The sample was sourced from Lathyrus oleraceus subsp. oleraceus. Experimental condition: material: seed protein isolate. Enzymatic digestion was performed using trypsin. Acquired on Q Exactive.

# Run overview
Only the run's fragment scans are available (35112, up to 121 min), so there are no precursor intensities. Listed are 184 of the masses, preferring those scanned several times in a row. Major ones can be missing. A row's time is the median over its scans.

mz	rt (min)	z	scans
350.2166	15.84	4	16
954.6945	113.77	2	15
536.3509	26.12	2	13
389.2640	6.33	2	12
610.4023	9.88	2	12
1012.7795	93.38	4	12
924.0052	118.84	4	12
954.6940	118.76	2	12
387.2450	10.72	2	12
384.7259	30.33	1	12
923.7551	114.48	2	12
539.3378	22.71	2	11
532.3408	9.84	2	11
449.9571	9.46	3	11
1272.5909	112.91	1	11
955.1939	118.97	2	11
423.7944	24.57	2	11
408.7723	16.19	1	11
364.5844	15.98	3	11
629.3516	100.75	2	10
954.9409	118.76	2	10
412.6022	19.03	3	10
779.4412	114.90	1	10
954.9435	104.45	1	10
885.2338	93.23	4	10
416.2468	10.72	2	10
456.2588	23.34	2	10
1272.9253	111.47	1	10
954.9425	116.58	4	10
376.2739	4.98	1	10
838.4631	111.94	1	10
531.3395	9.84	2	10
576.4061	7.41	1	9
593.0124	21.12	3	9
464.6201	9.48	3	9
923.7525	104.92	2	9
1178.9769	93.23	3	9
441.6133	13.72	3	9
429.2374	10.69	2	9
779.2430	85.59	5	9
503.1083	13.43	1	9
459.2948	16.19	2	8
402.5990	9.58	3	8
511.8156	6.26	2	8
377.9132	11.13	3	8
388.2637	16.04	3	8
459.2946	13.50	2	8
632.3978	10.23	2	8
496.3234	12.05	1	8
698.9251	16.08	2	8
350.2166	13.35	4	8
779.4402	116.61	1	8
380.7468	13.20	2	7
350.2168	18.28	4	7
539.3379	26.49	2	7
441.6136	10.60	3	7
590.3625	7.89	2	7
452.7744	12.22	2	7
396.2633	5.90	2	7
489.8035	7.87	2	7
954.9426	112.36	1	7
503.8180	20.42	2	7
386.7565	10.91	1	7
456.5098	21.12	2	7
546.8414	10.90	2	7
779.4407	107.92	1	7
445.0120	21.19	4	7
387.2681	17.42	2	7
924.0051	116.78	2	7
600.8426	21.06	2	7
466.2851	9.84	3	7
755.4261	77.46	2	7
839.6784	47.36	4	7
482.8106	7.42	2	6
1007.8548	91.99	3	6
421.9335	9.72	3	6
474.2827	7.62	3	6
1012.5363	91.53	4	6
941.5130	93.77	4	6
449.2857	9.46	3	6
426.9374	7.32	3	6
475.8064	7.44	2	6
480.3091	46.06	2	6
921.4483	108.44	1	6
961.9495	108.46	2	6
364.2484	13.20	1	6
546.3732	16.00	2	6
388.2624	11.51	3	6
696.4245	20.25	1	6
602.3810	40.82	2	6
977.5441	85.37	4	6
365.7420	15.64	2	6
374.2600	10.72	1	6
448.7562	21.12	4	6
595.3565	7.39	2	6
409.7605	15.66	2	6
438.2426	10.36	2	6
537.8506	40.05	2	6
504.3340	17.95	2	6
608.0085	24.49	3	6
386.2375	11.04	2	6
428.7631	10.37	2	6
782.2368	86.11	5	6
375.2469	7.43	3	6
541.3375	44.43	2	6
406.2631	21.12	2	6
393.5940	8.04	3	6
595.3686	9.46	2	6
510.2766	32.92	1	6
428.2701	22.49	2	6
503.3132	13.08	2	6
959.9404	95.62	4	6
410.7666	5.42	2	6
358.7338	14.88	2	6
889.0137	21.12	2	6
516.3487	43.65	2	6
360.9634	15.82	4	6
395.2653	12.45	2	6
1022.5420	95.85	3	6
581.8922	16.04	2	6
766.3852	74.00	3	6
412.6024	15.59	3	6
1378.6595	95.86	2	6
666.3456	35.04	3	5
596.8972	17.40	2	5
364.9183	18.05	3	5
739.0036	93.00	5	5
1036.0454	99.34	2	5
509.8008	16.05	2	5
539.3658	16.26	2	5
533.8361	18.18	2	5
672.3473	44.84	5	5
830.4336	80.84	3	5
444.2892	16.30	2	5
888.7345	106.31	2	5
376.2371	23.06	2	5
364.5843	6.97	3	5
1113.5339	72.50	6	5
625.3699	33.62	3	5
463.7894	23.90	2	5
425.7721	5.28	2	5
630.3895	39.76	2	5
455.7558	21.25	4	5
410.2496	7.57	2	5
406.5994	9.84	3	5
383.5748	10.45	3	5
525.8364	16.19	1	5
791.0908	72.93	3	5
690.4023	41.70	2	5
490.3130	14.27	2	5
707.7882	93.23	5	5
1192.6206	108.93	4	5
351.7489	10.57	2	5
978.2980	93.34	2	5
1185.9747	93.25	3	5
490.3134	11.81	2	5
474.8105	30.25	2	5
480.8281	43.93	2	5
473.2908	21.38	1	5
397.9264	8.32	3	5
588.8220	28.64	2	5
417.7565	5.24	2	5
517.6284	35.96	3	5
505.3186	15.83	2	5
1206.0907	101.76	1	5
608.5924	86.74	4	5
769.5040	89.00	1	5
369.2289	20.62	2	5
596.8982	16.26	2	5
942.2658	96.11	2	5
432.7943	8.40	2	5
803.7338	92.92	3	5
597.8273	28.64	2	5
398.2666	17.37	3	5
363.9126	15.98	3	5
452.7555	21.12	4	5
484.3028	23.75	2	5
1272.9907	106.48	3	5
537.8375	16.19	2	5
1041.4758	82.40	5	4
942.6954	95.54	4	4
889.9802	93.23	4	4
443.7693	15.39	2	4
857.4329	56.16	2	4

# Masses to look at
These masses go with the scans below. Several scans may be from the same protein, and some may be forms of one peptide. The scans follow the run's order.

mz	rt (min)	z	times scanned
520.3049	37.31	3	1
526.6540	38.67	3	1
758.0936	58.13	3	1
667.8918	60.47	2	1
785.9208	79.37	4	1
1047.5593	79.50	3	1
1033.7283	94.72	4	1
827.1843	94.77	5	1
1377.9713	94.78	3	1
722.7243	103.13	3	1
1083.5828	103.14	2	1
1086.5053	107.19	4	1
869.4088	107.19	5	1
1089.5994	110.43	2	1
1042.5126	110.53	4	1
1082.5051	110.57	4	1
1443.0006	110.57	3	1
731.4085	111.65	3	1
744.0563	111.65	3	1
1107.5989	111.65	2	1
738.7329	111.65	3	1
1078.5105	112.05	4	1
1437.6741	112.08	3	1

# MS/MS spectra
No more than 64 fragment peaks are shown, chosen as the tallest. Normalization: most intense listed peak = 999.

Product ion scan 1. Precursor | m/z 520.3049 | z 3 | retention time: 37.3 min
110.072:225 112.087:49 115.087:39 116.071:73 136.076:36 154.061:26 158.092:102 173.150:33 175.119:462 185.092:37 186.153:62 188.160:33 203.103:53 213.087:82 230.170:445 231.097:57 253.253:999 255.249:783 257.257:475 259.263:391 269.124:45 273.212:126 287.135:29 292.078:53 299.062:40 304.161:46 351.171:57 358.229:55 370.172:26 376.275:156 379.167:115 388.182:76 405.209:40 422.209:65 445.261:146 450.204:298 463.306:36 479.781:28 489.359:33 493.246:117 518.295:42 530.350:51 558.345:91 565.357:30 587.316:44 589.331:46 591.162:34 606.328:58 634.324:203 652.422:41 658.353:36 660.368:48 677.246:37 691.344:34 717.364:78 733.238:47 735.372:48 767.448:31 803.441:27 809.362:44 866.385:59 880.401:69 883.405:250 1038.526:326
Hits:
1. [+229.1629]-QSLHPDYIK[+229.1629] - fairly high, 90%
Marked peaks: 110.072 = imm(H), 136.076 = imm(Y), 230.170 = tag ion, 358.229 = b1, 376.275 = y1, 445.261 = b2, 489.359 = y2, 530.350 = a3, 558.345 = b3, 652.422 = y3, 767.448 = y4

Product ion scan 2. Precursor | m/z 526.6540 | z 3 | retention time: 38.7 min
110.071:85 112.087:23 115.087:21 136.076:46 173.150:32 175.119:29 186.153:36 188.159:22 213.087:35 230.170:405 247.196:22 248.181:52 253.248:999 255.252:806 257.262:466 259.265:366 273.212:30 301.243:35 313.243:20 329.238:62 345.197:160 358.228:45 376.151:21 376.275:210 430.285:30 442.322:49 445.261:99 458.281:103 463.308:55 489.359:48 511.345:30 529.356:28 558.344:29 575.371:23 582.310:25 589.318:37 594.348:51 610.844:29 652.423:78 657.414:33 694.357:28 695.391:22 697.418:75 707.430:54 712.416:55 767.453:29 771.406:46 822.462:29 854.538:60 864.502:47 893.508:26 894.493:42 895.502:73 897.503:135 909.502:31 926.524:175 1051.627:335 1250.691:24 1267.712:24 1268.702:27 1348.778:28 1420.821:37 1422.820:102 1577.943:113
Hits:
1. [+229.1629]-QSLRPDYIK[+229.1629] - fairly high, 90%
Marked peaks: 112.087 = imm(R-NH3), 136.076 = imm(Y), 230.170 = tag ion, 358.228 = b1, 376.275 = y1, 445.261 = b2, 489.359 = y2, 558.344 = b3, 652.423 = y3, 697.418 = b4-NH3, 767.453 = y4, 864.502 = y5, 909.502 = b6-NH3, 926.524 = b6, 1577.943 = precursor

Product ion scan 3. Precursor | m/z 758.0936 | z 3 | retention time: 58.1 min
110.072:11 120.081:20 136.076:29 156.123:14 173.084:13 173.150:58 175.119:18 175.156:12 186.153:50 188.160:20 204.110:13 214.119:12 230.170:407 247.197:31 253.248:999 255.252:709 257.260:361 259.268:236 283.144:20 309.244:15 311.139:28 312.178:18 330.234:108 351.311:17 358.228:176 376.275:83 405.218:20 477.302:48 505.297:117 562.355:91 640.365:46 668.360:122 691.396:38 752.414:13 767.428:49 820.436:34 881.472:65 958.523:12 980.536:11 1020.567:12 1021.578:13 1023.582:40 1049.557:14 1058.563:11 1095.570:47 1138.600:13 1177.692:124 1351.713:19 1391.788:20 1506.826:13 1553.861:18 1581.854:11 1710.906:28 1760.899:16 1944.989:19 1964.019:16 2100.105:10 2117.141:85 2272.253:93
Hits:
1. [+229.1629]-QFYVNVDK[+229.1629]EEWK[+229.1629] - high, 99%
Marked peaks: 120.081 = imm(F), 136.076 = imm(Y), 230.170 = tag ion, 330.234 = a1, 358.228 = b1, 376.275 = y1, 477.302 = a2, 505.297 = b2, 562.355 = y2, 640.365 = a3, 668.360 = b3, 691.396 = y3, 752.414 = precursor-NH3³⁺, 767.428 = b4, 820.436 = y4, 881.472 = b5, 980.536 = b6, 1095.570 = b7, 1177.692 = y5, 1391.788 = y7, 1553.861 = a9, 1581.854 = b9, 1710.906 = b10, 2272.253 = precursor

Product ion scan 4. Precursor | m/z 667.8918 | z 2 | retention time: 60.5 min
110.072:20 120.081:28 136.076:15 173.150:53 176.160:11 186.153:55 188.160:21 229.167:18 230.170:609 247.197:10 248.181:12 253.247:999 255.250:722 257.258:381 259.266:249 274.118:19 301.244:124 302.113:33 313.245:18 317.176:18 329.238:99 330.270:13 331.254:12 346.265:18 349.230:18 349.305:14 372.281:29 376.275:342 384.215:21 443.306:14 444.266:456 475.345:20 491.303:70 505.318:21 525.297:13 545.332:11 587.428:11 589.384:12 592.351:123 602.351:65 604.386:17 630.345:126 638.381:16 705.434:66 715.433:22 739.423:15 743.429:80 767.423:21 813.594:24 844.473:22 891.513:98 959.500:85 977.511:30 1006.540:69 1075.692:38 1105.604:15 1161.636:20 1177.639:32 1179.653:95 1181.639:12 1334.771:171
Hits:
1. [+229.1629]-VDWLTDK[+229.1629] - high, 99%
Marked peaks: 230.170 = tag ion, 301.244 = a1, 329.238 = b1, 376.275 = y1, 444.266 = b2, 491.303 = y2, 592.351 = y3, 602.351 = a3, 630.345 = b3, 705.434 = y4, 715.433 = a4, 743.429 = b4, 844.473 = b5, 891.513 = y5, 959.500 = b6, 1006.540 = y6, 1334.771 = precursor

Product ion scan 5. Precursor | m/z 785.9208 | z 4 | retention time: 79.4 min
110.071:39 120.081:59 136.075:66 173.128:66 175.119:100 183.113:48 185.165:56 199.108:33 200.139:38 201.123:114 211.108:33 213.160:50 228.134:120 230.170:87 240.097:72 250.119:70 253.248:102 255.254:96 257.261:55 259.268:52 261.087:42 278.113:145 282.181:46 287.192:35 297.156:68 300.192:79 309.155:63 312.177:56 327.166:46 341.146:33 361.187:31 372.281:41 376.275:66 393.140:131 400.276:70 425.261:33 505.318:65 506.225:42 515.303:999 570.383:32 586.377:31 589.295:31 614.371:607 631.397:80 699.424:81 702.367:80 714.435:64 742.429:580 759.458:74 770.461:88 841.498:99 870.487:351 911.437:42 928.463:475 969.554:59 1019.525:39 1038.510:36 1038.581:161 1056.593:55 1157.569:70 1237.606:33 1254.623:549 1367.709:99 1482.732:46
Hits:
1. [+229.1629]-GIDVQQVSLVINYDLPTQPENYLHR - high, 99%
Marked peaks: 110.071 = imm(H), 136.075 = imm(Y), 173.128 = int(SL-CO), 175.119 = y1, 183.113 = int(SL-H2O), 185.165 = int(LV-CO), 199.108 = int(PT), 200.139 = int(VQ-CO), 201.123 = int(SL), 213.160 = int(LV), 228.134 = int(VQ), 230.170 = tag ion, 250.119 = int(NY-CO), 278.113 = int(NY), 282.181 = int(VSL-H2O), 287.192 = b1, 300.192 = int(VSL), 309.155 = int(PTQ-H2O), 312.177 = y2, 327.166 = int(PTQ), 341.146 = int(PEN), 372.281 = a2, 393.140 = int(NYD), 400.276 = b2, 425.261 = y3, 506.225 = int(INYD), 515.303 = b3, 586.377 = a4, 614.371 = b4, 702.367 = y5, 714.435 = a5, 742.429 = b5, 870.487 = b6, 911.437 = y7-NH3, 928.463 = y7, 969.554 = b7, 1038.510 = y8-H2O, 1038.581 = b8-H2O, 1056.593 = b8, 1157.569 = y9, 1237.606 = y10-NH3, 1254.623 = y10, 1367.709 = y11, 1482.732 = y12
Likely also present: [+229.1629]-NILEAAFNTNYEEIEK[+229.1629] [z=3] - 376.275 = y1, 505.318 = y2, 570.383 = b3, 699.424 = b4, 770.461 = b5, 841.498 = b6

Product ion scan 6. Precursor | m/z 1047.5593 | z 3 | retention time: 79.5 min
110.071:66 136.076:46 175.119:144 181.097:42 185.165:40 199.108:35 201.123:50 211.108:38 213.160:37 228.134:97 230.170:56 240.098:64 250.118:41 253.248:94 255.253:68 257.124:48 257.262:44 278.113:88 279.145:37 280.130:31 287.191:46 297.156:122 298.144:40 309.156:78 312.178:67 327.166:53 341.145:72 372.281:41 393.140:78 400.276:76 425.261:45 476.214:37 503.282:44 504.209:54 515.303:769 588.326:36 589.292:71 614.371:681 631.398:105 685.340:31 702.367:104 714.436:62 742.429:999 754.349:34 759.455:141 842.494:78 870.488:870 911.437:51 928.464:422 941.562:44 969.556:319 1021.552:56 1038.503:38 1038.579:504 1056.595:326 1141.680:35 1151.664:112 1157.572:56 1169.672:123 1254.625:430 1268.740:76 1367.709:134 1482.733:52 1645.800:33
The same neutral mass as scan 5, in a different charge state and at about the same time. Shared peaks include that scan's y2, y3, y5, y7, y9, y10, y11 and y12.
Hits:
1. [+229.1629]-GIDVQQVSLVINYDLPTQPENYLHR - high, 99%
Marked peaks: 110.071 = imm(H), 136.076 = imm(Y), 175.119 = y1, 181.097 = int(PT-H2O), 185.165 = int(LV-CO), 199.108 = int(PT), 201.123 = int(SL), 213.160 = int(LV), 228.134 = int(VQ), 230.170 = tag ion, 250.118 = int(NY-CO), 257.124 = int(QQ), 278.113 = int(NY), 287.191 = b1, 309.156 = int(PTQ-H2O), 312.178 = y2, 327.166 = int(PTQ), 341.145 = int(PEN), 372.281 = a2, 393.140 = int(NYD), 400.276 = b2, 425.261 = y3, 504.209 = int(PENY), 515.303 = b3, 588.326 = y4, 614.371 = b4, 685.340 = y5-NH3, 702.367 = y5, 714.436 = a5, 742.429 = b5, 754.349 = int(PENYLH), 842.494 = a6, 870.488 = b6, 911.437 = y7-NH3, 928.464 = y7, 941.562 = a7, 969.556 = b7, 1038.503 = y8-H2O, 1038.579 = b8-H2O, 1056.595 = b8, 1141.680 = a9, 1151.664 = b9-H2O, 1157.572 = y9, 1169.672 = b9, 1254.625 = y10, 1268.740 = b10, 1367.709 = y11, 1482.733 = y12, 1645.800 = y13

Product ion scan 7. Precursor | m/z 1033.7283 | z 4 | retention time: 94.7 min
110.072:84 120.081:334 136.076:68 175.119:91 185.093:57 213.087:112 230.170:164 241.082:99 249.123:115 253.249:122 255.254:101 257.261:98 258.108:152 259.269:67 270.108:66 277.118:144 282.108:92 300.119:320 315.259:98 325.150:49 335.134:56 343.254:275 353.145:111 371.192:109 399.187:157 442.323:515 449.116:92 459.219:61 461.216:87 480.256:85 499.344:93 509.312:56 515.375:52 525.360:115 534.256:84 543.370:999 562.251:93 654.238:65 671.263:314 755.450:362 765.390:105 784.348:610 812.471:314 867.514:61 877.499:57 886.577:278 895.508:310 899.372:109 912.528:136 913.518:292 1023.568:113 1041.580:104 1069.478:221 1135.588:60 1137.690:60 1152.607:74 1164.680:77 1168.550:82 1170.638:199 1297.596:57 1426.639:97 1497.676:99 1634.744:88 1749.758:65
Hits:
1. [+229.1629]-LVTPDGTQEFEC[+45.9877]PSDVYILDHAEEVGIDLPYSC[+45.9877]R - fairly high, 90%
Marked peaks: 110.072 = imm(H), 120.081 = imm(F), 136.076 = imm(Y), 175.119 = y1, 185.093 = int(PS), 213.087 = int(PD), 230.170 = tag ion, 249.123 = int(EF-CO), 258.108 = int(QE), 270.108 = int(PDG), 277.118 = int(EF), 282.108 = int(PSD-H2O), 300.119 = int(PSD), 315.259 = a1, 343.254 = b1, 399.187 = int(PSDV), 442.323 = b2, 449.116 = int(C[+45.9877]PSD), 515.375 = a3, 525.360 = b3-H2O, 543.370 = b3, 562.251 = int(PSDVY), 654.238 = y5-NH3, 671.263 = y5, 755.450 = b5, 784.348 = y6, 812.471 = b6, 895.508 = b7-H2O, 899.372 = y7, 913.518 = b7, 1023.568 = b8-H2O, 1041.580 = b8, 1069.478 = y9, 1152.607 = b9-H2O, 1168.550 = y10, 1297.596 = y11, 1426.639 = y12, 1497.676 = y13, 1634.744 = y14, 1749.758 = y15

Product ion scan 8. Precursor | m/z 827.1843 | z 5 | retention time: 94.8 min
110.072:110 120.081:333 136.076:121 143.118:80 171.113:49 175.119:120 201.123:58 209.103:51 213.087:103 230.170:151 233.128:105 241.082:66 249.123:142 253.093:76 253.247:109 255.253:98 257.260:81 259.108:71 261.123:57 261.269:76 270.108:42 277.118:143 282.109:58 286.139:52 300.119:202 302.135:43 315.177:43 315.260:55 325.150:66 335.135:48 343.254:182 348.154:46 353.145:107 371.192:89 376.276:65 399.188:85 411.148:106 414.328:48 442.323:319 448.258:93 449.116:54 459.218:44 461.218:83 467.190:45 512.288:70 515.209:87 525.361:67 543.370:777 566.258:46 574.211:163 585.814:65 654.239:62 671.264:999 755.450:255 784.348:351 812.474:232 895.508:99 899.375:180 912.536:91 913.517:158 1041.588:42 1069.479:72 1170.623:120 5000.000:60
The same neutral mass as scan 7, at another charge and at about the same time. Recurring here: scan 7's b5, b6, b7, y1, y5, y6, y7 and y9.
Hits:
1. [+229.1629]-LVTPDGTQEFEC[+45.9877]PSDVYILDHAEEVGIDLPYSC[+45.9877]R - fairly high, 90%
Marked peaks: 110.072 = imm(H), 120.081 = imm(F), 136.076 = imm(Y), 143.118 = int(GI-CO), 171.113 = int(GI), 175.119 = y1, 201.123 = int(VT), 209.103 = int(HA), 213.087 = int(PD), 230.170 = tag ion, 233.128 = int(PY-CO), 249.123 = int(EF-CO), 253.093 = int(DH), 259.108 = int(EF-H2O), 261.123 = int(PY), 270.108 = int(PDG), 277.118 = int(EF), 282.109 = int(PSD-H2O), 286.139 = int(EVG), 300.119 = int(PSD), 302.135 = int(SDV), 315.260 = a1, 343.254 = b1, 348.154 = int(PYS), 399.188 = int(PSDV), 411.148 = y3, 414.328 = a2, 442.323 = b2, 449.116 = int(C[+45.9877]PSD), 467.190 = int(HAEE), 525.361 = b3-H2O, 543.370 = b3, 574.211 = y4, 654.239 = y5-NH3, 671.264 = y5, 755.450 = b5, 784.348 = y6, 812.474 = b6, 895.508 = b7-H2O, 899.375 = y7, 913.517 = b7, 1069.479 = y9, 1170.623 = b9

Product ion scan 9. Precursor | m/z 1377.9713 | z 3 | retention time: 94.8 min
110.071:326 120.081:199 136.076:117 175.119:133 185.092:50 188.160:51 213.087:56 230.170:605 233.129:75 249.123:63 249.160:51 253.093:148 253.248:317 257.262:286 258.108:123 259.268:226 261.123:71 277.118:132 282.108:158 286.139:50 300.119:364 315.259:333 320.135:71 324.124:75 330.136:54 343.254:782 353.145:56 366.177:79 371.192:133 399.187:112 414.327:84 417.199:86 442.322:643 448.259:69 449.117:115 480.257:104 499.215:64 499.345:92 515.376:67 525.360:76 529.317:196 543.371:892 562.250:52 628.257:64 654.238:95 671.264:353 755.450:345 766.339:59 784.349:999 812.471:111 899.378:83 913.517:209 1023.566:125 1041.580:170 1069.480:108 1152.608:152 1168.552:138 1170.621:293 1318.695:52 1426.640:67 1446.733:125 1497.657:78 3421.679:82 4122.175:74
The same neutral mass as scan 8, in a different charge state and at about the same time. The peaks in common include scan 8's b6, b7, b9, y1, y5, y6, y7 and y9.
Hits:
1. [+229.1629]-LVTPDGTQEFEC[+45.9877]PSDVYILDHAEEVGIDLPYSC[+45.9877]R - fairly high, 90%
Marked peaks: 110.071 = imm(H), 120.081 = imm(F), 136.076 = imm(Y), 175.119 = y1, 185.092 = int(PS), 213.087 = int(PD), 230.170 = tag ion, 233.129 = int(PY-CO), 249.123 = int(EF-CO), 253.093 = int(DH), 258.108 = int(QE), 261.123 = int(PY), 277.118 = int(EF), 282.108 = int(PSD-H2O), 286.139 = int(EVG), 300.119 = int(PSD), 315.259 = a1, 343.254 = b1, 366.177 = int(LDH), 399.187 = int(PSDV), 414.327 = a2, 442.322 = b2, 449.117 = int(C[+45.9877]PSD), 499.215 = int(PDGTQ), 515.376 = a3, 525.360 = b3-H2O, 543.371 = b3, 562.250 = int(PSDVY), 628.257 = int(PDGTQE), 654.238 = y5-NH3, 671.264 = y5, 755.450 = b5, 766.339 = y6-H2O, 784.349 = y6, 812.471 = b6, 899.378 = y7, 913.517 = b7, 1023.566 = b8-H2O, 1041.580 = b8, 1069.480 = y9, 1152.608 = b9-H2O, 1168.552 = y10, 1170.621 = b9, 1426.640 = y12, 1446.733 = b11

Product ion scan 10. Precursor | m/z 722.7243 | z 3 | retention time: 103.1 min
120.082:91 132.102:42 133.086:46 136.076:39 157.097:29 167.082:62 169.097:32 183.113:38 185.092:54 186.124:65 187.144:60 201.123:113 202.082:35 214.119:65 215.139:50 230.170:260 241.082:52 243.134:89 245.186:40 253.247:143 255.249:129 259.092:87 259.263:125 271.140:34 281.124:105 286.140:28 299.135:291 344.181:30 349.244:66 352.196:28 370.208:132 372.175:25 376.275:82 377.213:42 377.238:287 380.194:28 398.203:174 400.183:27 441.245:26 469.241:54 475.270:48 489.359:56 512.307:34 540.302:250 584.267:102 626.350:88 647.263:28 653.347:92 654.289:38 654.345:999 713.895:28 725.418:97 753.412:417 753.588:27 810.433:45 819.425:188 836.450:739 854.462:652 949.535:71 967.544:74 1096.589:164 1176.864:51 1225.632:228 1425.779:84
Hits:
1. [+229.1629]-FYNVTIEELPSNVADLL - high, 99%
Marked peaks: 120.082 = imm(F), 132.102 = y1, 136.076 = imm(Y), 157.097 = int(PS-CO), 167.082 = int(PS-H2O), 183.113 = int(VT-H2O), 185.092 = int(PS), 186.124 = int(NV-CO), 187.144 = int(TI-CO), 201.123 = int(VT), 202.082 = int(SN), 214.119 = int(NV), 215.139 = int(TI), 230.170 = tag ion, 241.082 = int(EE-H2O), 243.134 = int(IE), 245.186 = y2, 259.092 = int(EE), 281.124 = int(PSN-H2O), 286.140 = int(VAD), 299.135 = int(PSN), 344.181 = int(TIE), 349.244 = a1, 372.175 = int(IEE), 377.238 = b1, 398.203 = int(PSNV), 400.183 = int(NVAD), 469.241 = int(PSNVA), 512.307 = a2, 540.302 = b2, 584.267 = int(PSNVAD), 626.350 = a3, 654.345 = b3, 725.418 = a4, 753.412 = b4, 810.433 = y8-H2O, 836.450 = b5-H2O, 854.462 = b5, 949.535 = b6-H2O, 967.544 = b6, 1096.589 = b7, 1225.632 = b8

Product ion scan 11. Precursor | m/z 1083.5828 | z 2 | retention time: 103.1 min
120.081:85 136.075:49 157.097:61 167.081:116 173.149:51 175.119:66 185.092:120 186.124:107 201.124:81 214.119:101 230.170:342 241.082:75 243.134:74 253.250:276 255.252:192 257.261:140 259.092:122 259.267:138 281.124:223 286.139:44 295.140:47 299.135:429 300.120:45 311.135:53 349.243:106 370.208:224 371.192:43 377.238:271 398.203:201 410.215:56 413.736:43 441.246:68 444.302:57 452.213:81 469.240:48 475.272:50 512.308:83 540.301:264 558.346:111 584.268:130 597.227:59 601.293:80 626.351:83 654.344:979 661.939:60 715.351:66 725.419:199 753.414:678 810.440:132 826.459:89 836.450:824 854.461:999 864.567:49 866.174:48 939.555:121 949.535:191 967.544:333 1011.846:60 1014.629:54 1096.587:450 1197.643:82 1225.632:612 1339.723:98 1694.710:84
The same neutral mass as scan 10, in a different charge state and at about the same time. Recurring here: scan 10's b1, b2, b3, b4, b5, b6, b7 and b8.
Hits:
1. [+229.1629]-FYNVTIEELPSNVADLL - high, 99%
Marked peaks: 120.081 = imm(F), 136.075 = imm(Y), 157.097 = int(PS-CO), 167.081 = int(PS-H2O), 185.092 = int(PS), 186.124 = int(NV-CO), 201.124 = int(VT), 214.119 = int(NV), 230.170 = tag ion, 241.082 = int(EE-H2O), 243.134 = int(IE), 259.092 = int(EE), 281.124 = int(PSN-H2O), 286.139 = int(VAD), 299.135 = int(PSN), 349.243 = a1, 377.238 = b1, 398.203 = int(PSNV), 469.240 = int(PSNVA), 512.308 = a2, 540.301 = b2, 584.268 = int(PSNVAD), 626.351 = a3, 654.344 = b3, 725.419 = a4, 753.414 = b4, 810.440 = y8-H2O, 836.450 = b5-H2O, 854.461 = b5, 939.555 = a6, 949.535 = b6-H2O, 967.544 = b6, 1096.587 = b7, 1225.632 = b8

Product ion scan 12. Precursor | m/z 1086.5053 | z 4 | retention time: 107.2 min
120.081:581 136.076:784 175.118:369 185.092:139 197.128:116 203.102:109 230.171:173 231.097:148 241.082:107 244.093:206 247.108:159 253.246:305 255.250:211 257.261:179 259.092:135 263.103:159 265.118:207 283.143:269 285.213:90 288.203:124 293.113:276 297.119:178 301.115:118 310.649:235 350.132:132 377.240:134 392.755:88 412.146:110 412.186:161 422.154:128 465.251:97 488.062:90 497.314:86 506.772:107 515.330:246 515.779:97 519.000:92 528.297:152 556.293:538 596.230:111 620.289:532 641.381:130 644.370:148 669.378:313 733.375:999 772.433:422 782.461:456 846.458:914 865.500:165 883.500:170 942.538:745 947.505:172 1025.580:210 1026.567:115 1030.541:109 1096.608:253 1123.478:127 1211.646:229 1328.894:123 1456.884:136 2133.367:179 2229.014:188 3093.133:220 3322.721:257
Hits:
1. [+229.1629]-M[+15.9949]NELLTTEGQDFYTFYEEVYDSFDAM[+15.9949]GLQENLLR - fairly high, 90%
Marked peaks: 120.081 = imm(F), 136.076 = imm(Y), 175.118 = y1, 185.092 = int(TT-H2O), 203.102 = int(TT), 230.171 = tag ion, 231.097 = int(TE), 241.082 = int(EE-H2O), 244.093 = int(NE), 247.108 = int(YT-H2O), 259.092 = int(EE), 263.103 = int(DF), 265.118 = int(YT), 288.203 = y2, 293.113 = int(YE), 301.115 = int(GQD), 350.132 = int(DSF), 412.186 = int(FYT), 422.154 = int(YEE), 515.330 = y4, 556.293 = b3-CH4SO, 620.289 = b3, 644.370 = y5, 669.378 = b4-CH4SO, 733.375 = b4, 772.433 = y6, 782.461 = b5-CH4SO, 846.458 = b5, 942.538 = y8, 947.505 = b6, 1025.580 = y9-CH4SO, 1030.541 = b7-H2O, 1096.608 = y10-CH4SO

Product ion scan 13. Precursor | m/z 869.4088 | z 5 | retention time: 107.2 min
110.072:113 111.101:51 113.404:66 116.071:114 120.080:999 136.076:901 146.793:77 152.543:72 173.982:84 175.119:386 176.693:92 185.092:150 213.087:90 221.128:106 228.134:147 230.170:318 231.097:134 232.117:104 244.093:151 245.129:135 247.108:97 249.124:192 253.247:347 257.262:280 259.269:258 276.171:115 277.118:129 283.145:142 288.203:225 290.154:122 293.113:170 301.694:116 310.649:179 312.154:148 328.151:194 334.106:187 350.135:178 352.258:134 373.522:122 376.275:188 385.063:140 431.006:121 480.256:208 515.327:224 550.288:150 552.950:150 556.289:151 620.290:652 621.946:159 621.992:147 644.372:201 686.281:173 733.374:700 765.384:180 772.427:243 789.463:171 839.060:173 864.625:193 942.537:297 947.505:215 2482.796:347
The same neutral mass as scan 12, at another charge and at about the same time. Recurring here: scan 12's b4, b6, y1, y2, y4, y5, y6 and y8.
Hits:
1. [+229.1629]-M[+15.9949]NELLTTEGQDFYTFYEEVYDSFDAM[+15.9949]GLQENLLR - fairly high, 90%
Marked peaks: 120.080 = imm(F), 136.076 = imm(Y), 175.119 = y1, 230.170 = tag ion, 288.203 = y2, 334.106 = int(DAM[+15.9949]), 350.135 = int(DSF), 515.327 = y4, 556.289 = b3-CH4SO, 620.290 = b3, 644.372 = y5, 733.374 = b4, 772.427 = y6, 942.537 = y8, 947.505 = b6

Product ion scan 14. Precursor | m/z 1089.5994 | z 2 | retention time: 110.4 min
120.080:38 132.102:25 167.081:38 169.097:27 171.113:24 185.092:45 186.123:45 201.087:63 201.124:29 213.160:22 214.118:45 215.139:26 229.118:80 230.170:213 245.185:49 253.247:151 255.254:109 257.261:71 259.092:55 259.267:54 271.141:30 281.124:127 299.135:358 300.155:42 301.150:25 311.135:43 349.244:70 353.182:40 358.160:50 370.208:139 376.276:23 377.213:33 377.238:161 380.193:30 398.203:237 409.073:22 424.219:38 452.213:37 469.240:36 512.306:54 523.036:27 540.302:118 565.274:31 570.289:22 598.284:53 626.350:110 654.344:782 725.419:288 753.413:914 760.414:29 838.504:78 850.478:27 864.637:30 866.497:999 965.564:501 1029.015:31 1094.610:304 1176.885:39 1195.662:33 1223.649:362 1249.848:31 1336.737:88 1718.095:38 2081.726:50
Hits:
1. [+229.1629]-FYNVLVEELPSNVAELL - high, 99%
Marked peaks: 120.080 = imm(F), 132.102 = y1, 167.081 = int(PS-H2O), 171.113 = int(VA), 185.092 = int(PS), 186.123 = int(NV-CO), 201.087 = int(AE), 201.124 = int(VE-CO), 213.160 = int(VL), 214.118 = int(NV), 229.118 = int(VE), 230.170 = tag ion, 245.185 = y2, 259.092 = int(EE), 281.124 = int(PSN-H2O), 299.135 = int(PSN), 300.155 = int(VAE), 301.150 = int(SNV), 349.244 = a1, 358.160 = int(VEE), 377.238 = b1, 398.203 = int(PSNV), 469.240 = int(PSNVA), 512.306 = a2, 540.302 = b2, 598.284 = int(PSNVAE), 626.350 = a3, 654.344 = b3, 725.419 = a4, 753.413 = b4, 838.504 = a5, 866.497 = b5, 965.564 = b6, 1094.610 = b7, 1195.662 = a8, 1223.649 = b8, 1336.737 = b9

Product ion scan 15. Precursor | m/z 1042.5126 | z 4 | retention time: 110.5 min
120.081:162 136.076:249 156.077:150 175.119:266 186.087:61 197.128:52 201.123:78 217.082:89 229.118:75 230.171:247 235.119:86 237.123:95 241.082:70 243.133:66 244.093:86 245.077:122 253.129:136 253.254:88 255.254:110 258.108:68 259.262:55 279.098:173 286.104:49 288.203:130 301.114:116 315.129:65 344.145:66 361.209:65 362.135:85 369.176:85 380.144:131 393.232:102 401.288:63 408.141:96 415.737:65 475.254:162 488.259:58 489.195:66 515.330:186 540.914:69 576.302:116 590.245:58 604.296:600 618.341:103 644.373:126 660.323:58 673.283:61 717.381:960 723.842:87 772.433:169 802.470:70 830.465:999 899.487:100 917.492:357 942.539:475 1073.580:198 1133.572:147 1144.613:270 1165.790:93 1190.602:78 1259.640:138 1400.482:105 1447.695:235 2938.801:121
Hits:
1. [+229.1629]-MNELLSTDGQELITTYDEVYDTFDAMGLQENLLR - fairly high, 90%
Marked peaks: 120.081 = imm(F), 136.076 = imm(Y), 175.119 = y1, 186.087 = int(GQ), 201.123 = int(LS), 217.082 = int(TD), 229.118 = int(EV), 230.171 = tag ion, 243.133 = int(EL), 244.093 = int(NE), 245.077 = int(DE), 258.108 = int(QE), 279.098 = int(YD), 288.203 = y2, 301.114 = int(DGQ), 315.129 = int(GQE), 344.145 = int(DEV), 361.209 = b1, 362.135 = int(TYD-H2O), 380.144 = int(TYD), 401.288 = y3, 408.141 = int(YDE), 475.254 = b2, 515.330 = y4, 576.302 = a3, 604.296 = b3, 644.373 = y5, 717.381 = b4, 772.433 = y6, 802.470 = a5, 830.465 = b5, 899.487 = b6-H2O, 917.492 = b6, 942.539 = y8, 1073.580 = y9, 1133.572 = b8, 1144.613 = y10, 1190.602 = b9, 1259.640 = y11, 1447.695 = b11

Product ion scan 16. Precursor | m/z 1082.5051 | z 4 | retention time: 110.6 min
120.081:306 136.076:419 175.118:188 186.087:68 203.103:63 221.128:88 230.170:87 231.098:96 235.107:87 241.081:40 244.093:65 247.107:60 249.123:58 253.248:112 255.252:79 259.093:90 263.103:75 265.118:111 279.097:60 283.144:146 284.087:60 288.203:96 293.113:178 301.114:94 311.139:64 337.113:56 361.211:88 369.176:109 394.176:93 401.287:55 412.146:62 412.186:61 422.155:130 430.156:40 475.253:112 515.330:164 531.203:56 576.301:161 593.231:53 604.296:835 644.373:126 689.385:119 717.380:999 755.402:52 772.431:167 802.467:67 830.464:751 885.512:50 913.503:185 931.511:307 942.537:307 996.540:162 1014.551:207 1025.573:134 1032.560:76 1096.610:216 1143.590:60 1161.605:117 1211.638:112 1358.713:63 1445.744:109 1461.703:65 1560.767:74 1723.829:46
Against scan 12, this peptide measures about 16.00 Da lighter. Shared peaks include that scan's y1, y2, y4, y5, y6 and y8. Shifted by that mass: that scan's b3 to 604.296, b4 to 717.380, b5 to 830.464, b6 to 931.511.
Hits:
1. [+229.1629]-MNELLTTEGQDFYTFYEEVYDSFDAM[+15.9949]GLQENLLR - high, 99%
Marked peaks: 120.081 = imm(F), 136.076 = imm(Y), 175.118 = y1, 186.087 = int(GQ), 203.103 = int(TT), 221.128 = int(TF-CO), 230.170 = tag ion, 231.098 = int(TE), 235.107 = int(SF), 241.081 = int(EE-H2O), 244.093 = int(NE), 247.107 = int(YT-H2O), 249.123 = int(TF), 259.093 = int(EE), 263.103 = int(DF), 265.118 = int(YT), 279.097 = int(YD), 283.144 = int(FY-CO), 288.203 = y2, 293.113 = int(YE), 301.114 = int(GQD), 311.139 = int(FY), 361.211 = b1, 394.176 = int(FYT-H2O), 401.287 = y3, 412.186 = int(FYT), 422.155 = int(YEE), 430.156 = int(EGQD), 475.253 = b2, 515.330 = y4, 576.301 = a3, 604.296 = b3, 644.373 = y5, 689.385 = a4, 717.380 = b4, 755.402 = y6-NH3, 772.431 = y6, 802.467 = a5, 830.464 = b5, 885.512 = y7, 913.503 = b6-H2O, 931.511 = b6, 942.537 = y8, 1014.551 = b7-H2O, 1025.573 = y9-CH4SO, 1032.560 = b7, 1096.610 = y10-CH4SO, 1143.590 = b8-H2O, 1161.605 = b8, 1211.638 = y11-CH4SO, 1358.713 = y12-CH4SO, 1445.744 = y13-CH4SO, 1461.703 = b11, 1560.767 = y14-CH4SO, 1723.829 = y15-CH4SO

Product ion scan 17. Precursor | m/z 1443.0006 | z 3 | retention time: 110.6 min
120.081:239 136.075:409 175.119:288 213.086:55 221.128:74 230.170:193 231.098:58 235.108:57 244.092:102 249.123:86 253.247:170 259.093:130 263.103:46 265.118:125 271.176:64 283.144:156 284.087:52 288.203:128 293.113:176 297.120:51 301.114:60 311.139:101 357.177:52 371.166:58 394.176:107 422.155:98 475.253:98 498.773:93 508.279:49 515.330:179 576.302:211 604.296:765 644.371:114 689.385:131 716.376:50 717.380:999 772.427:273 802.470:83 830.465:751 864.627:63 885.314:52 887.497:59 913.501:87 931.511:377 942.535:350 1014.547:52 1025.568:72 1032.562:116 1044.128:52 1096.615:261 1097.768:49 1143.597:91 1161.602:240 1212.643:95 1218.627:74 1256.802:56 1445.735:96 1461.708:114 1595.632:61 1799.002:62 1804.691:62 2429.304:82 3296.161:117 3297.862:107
The same neutral mass as scan 16, in a different charge state and at about the same time. Shared peaks include scan 16's b8, b11, y1, y2, y4, y5, y6 and y8.
Hits:
1. [+229.1629]-MNELLTTEGQDFYTFYEEVYDSFDAM[+15.9949]GLQENLLR - fairly high, 90%
Marked peaks: 120.081 = imm(F), 136.075 = imm(Y), 175.119 = y1, 213.086 = int(TE-H2O), 221.128 = int(TF-CO), 230.170 = tag ion, 231.098 = int(TE), 235.108 = int(SF), 244.092 = int(NE), 249.123 = int(TF), 259.093 = int(EE), 263.103 = int(DF), 265.118 = int(YT), 271.176 = y2-NH3, 283.144 = int(FY-CO), 288.203 = y2, 293.113 = int(YE), 301.114 = int(GQD), 311.139 = int(FY), 357.177 = int(NEL), 422.155 = int(YEE), 475.253 = b2, 515.330 = y4, 576.302 = a3, 604.296 = b3, 644.371 = y5, 689.385 = a4, 717.380 = b4, 772.427 = y6, 802.470 = a5, 830.465 = b5, 913.501 = b6-H2O, 931.511 = b6, 942.535 = y8, 1014.547 = b7-H2O, 1025.568 = y9-CH4SO, 1032.562 = b7, 1096.615 = y10-CH4SO, 1143.597 = b8-H2O, 1161.602 = b8, 1218.627 = b9, 1445.735 = y13-CH4SO, 1461.708 = b11

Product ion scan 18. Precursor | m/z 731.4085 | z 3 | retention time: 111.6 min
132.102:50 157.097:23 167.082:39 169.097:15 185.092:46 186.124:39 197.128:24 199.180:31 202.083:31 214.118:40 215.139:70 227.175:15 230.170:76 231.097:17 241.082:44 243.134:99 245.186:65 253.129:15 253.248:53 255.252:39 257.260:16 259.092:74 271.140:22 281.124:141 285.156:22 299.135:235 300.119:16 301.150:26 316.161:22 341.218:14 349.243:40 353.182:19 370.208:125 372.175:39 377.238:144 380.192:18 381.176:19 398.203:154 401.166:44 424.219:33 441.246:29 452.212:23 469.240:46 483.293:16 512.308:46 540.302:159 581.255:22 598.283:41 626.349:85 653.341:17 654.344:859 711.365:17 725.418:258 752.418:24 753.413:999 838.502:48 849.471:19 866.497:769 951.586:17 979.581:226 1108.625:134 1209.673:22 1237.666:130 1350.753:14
Hits:
1. [+229.1629]-FYNVLIEELPSNVAELL - high, 99%
Marked peaks: 132.102 = y1, 157.097 = int(PS-CO), 167.082 = int(PS-H2O), 185.092 = int(PS), 186.124 = int(NV-CO), 202.083 = int(SN), 214.118 = int(NV), 215.139 = int(IE-CO), 227.175 = y2-H2O, 230.170 = tag ion, 231.097 = int(EE-CO), 241.082 = int(EE-H2O), 243.134 = int(IE), 245.186 = y2, 259.092 = int(EE), 281.124 = int(PSN-H2O), 285.156 = int(NVA), 299.135 = int(PSN), 301.150 = int(SNV), 349.243 = a1, 372.175 = int(IEE), 377.238 = b1, 398.203 = int(PSNV), 469.240 = int(PSNVA), 512.308 = a2, 540.302 = b2, 598.283 = int(PSNVAE), 626.349 = a3, 654.344 = b3, 725.418 = a4, 753.413 = b4, 838.502 = a5, 849.471 = b5-NH3, 866.497 = b5, 951.586 = a6, 979.581 = b6, 1108.625 = b7, 1209.673 = a8, 1237.666 = b8, 1350.753 = b9

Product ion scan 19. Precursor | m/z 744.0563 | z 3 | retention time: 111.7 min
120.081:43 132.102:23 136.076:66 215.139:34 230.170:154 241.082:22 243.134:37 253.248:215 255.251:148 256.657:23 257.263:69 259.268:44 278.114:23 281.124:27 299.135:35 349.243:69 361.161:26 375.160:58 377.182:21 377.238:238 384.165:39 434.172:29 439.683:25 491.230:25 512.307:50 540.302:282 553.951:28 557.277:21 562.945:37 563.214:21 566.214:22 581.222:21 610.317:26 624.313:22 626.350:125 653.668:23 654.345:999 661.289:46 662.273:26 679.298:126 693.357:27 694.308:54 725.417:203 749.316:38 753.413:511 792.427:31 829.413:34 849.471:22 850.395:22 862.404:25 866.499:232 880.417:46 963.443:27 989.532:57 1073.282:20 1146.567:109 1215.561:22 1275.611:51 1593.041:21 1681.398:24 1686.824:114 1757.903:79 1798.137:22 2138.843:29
Against scan 18, this peptide measures about 37.94 Da heavier. The peaks in common include that scan's b1, b2, b3, b4, b5 and y1. Moved by the same mass: scan 18's b7 to 1146.567, b8 to 1275.611.
Hits:
1. [+229.1629]-FYNVLIEELPSNVAELL + a calcium ion in place of two protons (+37.947 Da) (site open) - fairly high, 90%
Marked peaks: 120.081 = imm(F), 132.102 = y1, 136.076 = imm(Y), 215.139 = int(EL-CO), 230.170 = tag ion, 243.134 = int(EL), 278.114 = int(YN), 281.124 = int(PSN-H2O), 299.135 = int(PSN), 349.243 = a1, 377.182 = int(YNV), 377.238 = b1, 512.307 = a2, 540.302 = b2, 626.350 = a3, 654.345 = b3, 725.417 = a4, 753.413 = b4, 849.471 = b5-NH3, 866.499 = b5, 1146.567 = b7, 1275.611 = b8, 1686.824 = b12

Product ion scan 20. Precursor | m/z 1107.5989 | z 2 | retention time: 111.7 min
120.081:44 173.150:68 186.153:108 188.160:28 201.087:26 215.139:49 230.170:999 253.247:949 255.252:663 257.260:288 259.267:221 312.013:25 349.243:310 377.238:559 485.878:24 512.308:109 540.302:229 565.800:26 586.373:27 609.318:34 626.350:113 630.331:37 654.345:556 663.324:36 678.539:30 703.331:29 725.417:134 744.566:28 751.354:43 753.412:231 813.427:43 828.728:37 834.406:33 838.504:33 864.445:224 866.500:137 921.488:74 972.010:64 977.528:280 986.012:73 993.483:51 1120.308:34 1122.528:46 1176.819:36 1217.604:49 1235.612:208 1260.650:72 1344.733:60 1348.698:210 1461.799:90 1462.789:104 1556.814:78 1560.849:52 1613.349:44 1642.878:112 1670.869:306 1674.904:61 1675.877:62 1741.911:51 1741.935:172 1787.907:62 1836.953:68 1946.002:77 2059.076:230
Hits: not identified

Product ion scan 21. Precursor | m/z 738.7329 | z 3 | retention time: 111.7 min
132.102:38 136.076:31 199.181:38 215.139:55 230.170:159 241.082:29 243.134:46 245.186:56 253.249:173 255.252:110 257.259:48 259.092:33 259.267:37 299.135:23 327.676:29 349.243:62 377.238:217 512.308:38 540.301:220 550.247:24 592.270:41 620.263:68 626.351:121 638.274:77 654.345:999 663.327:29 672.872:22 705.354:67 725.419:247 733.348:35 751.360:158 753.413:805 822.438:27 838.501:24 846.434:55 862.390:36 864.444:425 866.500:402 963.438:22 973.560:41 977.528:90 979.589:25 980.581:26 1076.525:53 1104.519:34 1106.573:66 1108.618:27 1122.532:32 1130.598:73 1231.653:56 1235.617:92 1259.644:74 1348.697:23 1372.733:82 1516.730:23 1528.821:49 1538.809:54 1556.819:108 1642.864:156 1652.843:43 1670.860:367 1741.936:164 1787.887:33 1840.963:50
Against scan 18, the neutral mass is about 21.97 Da heavier. Recurring here: that scan's b2, b3, b4, b5, b6, b7, y1 and y2. Shifted by that mass: that scan's b8 to 1259.644, b9 to 1372.733.
Hits:
1. [+229.1629]-FYNVLIEELPSNVAELL and a sodium ion in place of a proton (+21.982 Da), position not fixed by the fragments - fairly high, 90%
Marked peaks: 132.102 = y1, 136.076 = imm(Y), 215.139 = int(IE-CO), 230.170 = tag ion, 243.134 = int(IE), 245.186 = y2, 299.135 = int(PSN), 349.243 = a1, 377.238 = b1, 512.308 = a2, 540.301 = b2, 626.351 = a3, 654.345 = b3, 725.419 = a4, 753.413 = b4, 838.501 = a5, 866.500 = b5, 979.589 = b6, 1106.573 = y10, 1108.618 = b7, 1231.653 = a8, 1235.617 = y11, 1259.644 = b8, 1348.697 = y12, 1372.733 = b9, 1528.821 = a11, 1538.809 = b11-H2O, 1556.819 = b11, 1642.864 = a12, 1652.843 = b12-H2O, 1670.860 = b12, 1840.963 = b14

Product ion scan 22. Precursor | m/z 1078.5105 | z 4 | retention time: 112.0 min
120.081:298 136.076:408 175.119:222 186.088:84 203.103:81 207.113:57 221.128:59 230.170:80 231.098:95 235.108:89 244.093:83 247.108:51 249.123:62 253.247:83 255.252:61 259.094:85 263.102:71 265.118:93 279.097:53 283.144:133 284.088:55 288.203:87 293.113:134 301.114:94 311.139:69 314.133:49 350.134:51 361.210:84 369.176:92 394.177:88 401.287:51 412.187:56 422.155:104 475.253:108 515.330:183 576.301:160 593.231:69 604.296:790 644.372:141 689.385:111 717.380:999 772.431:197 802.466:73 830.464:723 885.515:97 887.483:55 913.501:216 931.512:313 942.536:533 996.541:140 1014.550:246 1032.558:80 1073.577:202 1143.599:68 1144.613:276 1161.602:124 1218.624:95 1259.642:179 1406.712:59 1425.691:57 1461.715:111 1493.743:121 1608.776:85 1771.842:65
Against scan 17, this peptide measures about 15.97 Da lighter. Recurring here: that scan's b9, b11, y1, y2, y4, y5, y6 and y8.
Hits:
1. [+229.1629]-MNELLTTEGQDFYTFYEEVYDSFDAMGLQENLLR - high, 99%
Marked peaks: 120.081 = imm(F), 136.076 = imm(Y), 175.119 = y1, 186.088 = int(GQ), 203.103 = int(TT), 207.113 = int(SF-CO), 221.128 = int(TF-CO), 230.170 = tag ion, 231.098 = int(TE), 235.108 = int(SF), 244.093 = int(NE), 247.108 = int(YT-H2O), 249.123 = int(TF), 259.094 = int(EE), 263.102 = int(DF), 265.118 = int(YT), 279.097 = int(YD), 283.144 = int(FY-CO), 288.203 = y2, 293.113 = int(YE), 301.114 = int(GQD), 311.139 = int(FY), 350.134 = int(DSF), 361.210 = b1, 394.177 = int(FYT-H2O), 401.287 = y3, 412.187 = int(FYT), 422.155 = int(YEE), 475.253 = b2, 515.330 = y4, 576.301 = a3, 604.296 = b3, 644.372 = y5, 689.385 = a4, 717.380 = b4, 772.431 = y6, 802.466 = a5, 830.464 = b5, 885.515 = y7, 913.501 = b6-H2O, 931.512 = b6, 942.536 = y8, 1014.550 = b7-H2O, 1032.558 = b7, 1073.577 = y9, 1143.599 = b8-H2O, 1144.613 = y10, 1161.602 = b8, 1218.624 = b9, 1259.642 = y11, 1406.712 = y12, 1461.715 = b11, 1493.743 = y13, 1608.776 = b12, 1771.842 = b13

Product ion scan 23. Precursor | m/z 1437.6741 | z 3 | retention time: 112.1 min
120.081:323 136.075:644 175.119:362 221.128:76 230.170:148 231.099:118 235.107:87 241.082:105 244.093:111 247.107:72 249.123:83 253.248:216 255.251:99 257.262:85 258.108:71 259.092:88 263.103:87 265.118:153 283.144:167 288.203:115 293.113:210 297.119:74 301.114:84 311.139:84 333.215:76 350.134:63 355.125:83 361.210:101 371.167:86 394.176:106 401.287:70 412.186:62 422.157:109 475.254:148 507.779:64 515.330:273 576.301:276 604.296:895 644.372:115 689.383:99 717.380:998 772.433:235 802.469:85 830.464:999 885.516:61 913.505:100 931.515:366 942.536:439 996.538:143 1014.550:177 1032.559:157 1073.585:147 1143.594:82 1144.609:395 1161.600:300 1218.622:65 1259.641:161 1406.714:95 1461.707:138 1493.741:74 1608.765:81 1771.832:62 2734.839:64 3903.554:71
Same neutral mass as scan 22, at another charge and at about the same time. Recurring here: that scan's y6, y7, y8, y9, y10, y11, y12 and y13.
Hits:
1. [+229.1629]-MNELLTTEGQDFYTFYEEVYDSFDAMGLQENLLR - high, 99%
Marked peaks: 120.081 = imm(F), 136.075 = imm(Y), 175.119 = y1, 221.128 = int(TF-CO), 230.170 = tag ion, 231.099 = int(TE), 235.107 = int(SF), 241.082 = int(EE-H2O), 244.093 = int(NE), 247.107 = int(YT-H2O), 249.123 = int(TF), 258.108 = int(QE), 259.092 = int(EE), 263.103 = int(DF), 265.118 = int(YT), 283.144 = int(FY-CO), 288.203 = y2, 293.113 = int(YE), 301.114 = int(GQD), 311.139 = int(FY), 333.215 = a1, 350.134 = int(DSF), 361.210 = b1, 394.176 = int(FYT-H2O), 401.287 = y3, 412.186 = int(FYT), 422.157 = int(YEE), 475.254 = b2, 515.330 = y4, 576.301 = a3, 604.296 = b3, 644.372 = y5, 689.383 = a4, 717.380 = b4, 772.433 = y6, 802.469 = a5, 830.464 = b5, 885.516 = y7, 913.505 = b6-H2O, 931.515 = b6, 942.536 = y8, 1014.550 = b7-H2O, 1032.559 = b7, 1073.585 = y9, 1143.594 = b8-H2O, 1144.609 = y10, 1161.600 = b8, 1218.622 = b9, 1259.641 = y11, 1406.714 = y12, 1461.707 = b11, 1493.741 = y13, 1608.765 = b12, 1771.832 = b13

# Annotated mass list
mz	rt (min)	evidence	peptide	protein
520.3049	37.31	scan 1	[+229.1629]-QSLHPDYIK[+229.1629]	a variant or close relative of RNA helicase (Q8H1A5)
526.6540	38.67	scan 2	[+229.1629]-QSLRPDYIK[+229.1629]	RNA helicase (Q8H1A5)
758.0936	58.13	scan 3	[+229.1629]-QFYVNVDK[+229.1629]EEWK[+229.1629]	RNA helicase (Q8H1A5)
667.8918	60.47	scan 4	[+229.1629]-VDWLTDK[+229.1629]	RNA helicase (Q8H1A5)
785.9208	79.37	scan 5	[+229.1629]-GIDVQQVSLVINYDLPTQPENYLHR	RNA helicase (Q8H1A5)
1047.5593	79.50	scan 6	[+229.1629]-GIDVQQVSLVINYDLPTQPENYLHR	RNA helicase (Q8H1A5)
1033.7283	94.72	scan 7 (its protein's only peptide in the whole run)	[+229.1629]-LVTPDGTQEFEC[+45.9877]PSDVYILDHAEEVGIDLPYSC[+45.9877]R	PETF (rests on one peptide)
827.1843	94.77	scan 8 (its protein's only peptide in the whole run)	[+229.1629]-LVTPDGTQEFEC[+45.9877]PSDVYILDHAEEVGIDLPYSC[+45.9877]R	PETF (rests on one peptide)
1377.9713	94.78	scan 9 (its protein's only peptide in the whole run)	[+229.1629]-LVTPDGTQEFEC[+45.9877]PSDVYILDHAEEVGIDLPYSC[+45.9877]R	PETF (rests on one peptide)
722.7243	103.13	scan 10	[+229.1629]-FYNVTIEELPSNVADLL	a variant or close relative of RNA helicase (Q8H1A5)
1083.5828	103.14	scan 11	[+229.1629]-FYNVTIEELPSNVADLL	a variant or close relative of RNA helicase (Q8H1A5)
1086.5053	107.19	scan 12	[+229.1629]-M[+15.9949]NELLTTEGQDFYTFYEEVYDSFDAM[+15.9949]GLQENLLR	RNA helicase (Q8H1A5)
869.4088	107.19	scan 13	[+229.1629]-M[+15.9949]NELLTTEGQDFYTFYEEVYDSFDAM[+15.9949]GLQENLLR	RNA helicase (Q8H1A5)
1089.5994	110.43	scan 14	[+229.1629]-FYNVLVEELPSNVAELL	a variant or close relative of RNA helicase (Q8H1A5)
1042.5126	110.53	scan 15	[+229.1629]-MNELLSTDGQELITTYDEVYDTFDAMGLQENLLR	a variant or close relative of RNA helicase (Q8H1A5)
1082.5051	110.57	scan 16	[+229.1629]-MNELLTTEGQDFYTFYEEVYDSFDAM[+15.9949]GLQENLLR	RNA helicase (Q8H1A5)
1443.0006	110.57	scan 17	[+229.1629]-MNELLTTEGQDFYTFYEEVYDSFDAM[+15.9949]GLQENLLR	RNA helicase (Q8H1A5)
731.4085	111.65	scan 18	[+229.1629]-FYNVLIEELPSNVAELL	RNA helicase (Q8H1A5)
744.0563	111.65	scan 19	[+229.1629]-FYNVLIEELPSNVAELL plus a calcium ion in place of two protons (+37.947 Da), site not determined	RNA helicase (Q8H1A5)
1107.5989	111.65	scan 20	unknown	-
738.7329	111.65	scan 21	[+229.1629]-FYNVLIEELPSNVAELL with a sodium ion in place of a proton (+21.982 Da); the site is not settled	RNA helicase (Q8H1A5)
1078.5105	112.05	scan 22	[+229.1629]-MNELLTTEGQDFYTFYEEVYDSFDAMGLQENLLR	RNA helicase (Q8H1A5)
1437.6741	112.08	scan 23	[+229.1629]-MNELLTTEGQDFYTFYEEVYDSFDAMGLQENLLR	RNA helicase (Q8H1A5)

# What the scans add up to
- Scans 1, 2, 3, 4, 5, 6, 10, 11, 12, 13, 14, 15, 16, 17, 18, 19, 21, 22 and 23: 10 peptides of RNA helicase (KIW84_013648, Q8H1A5) or of its close relatives.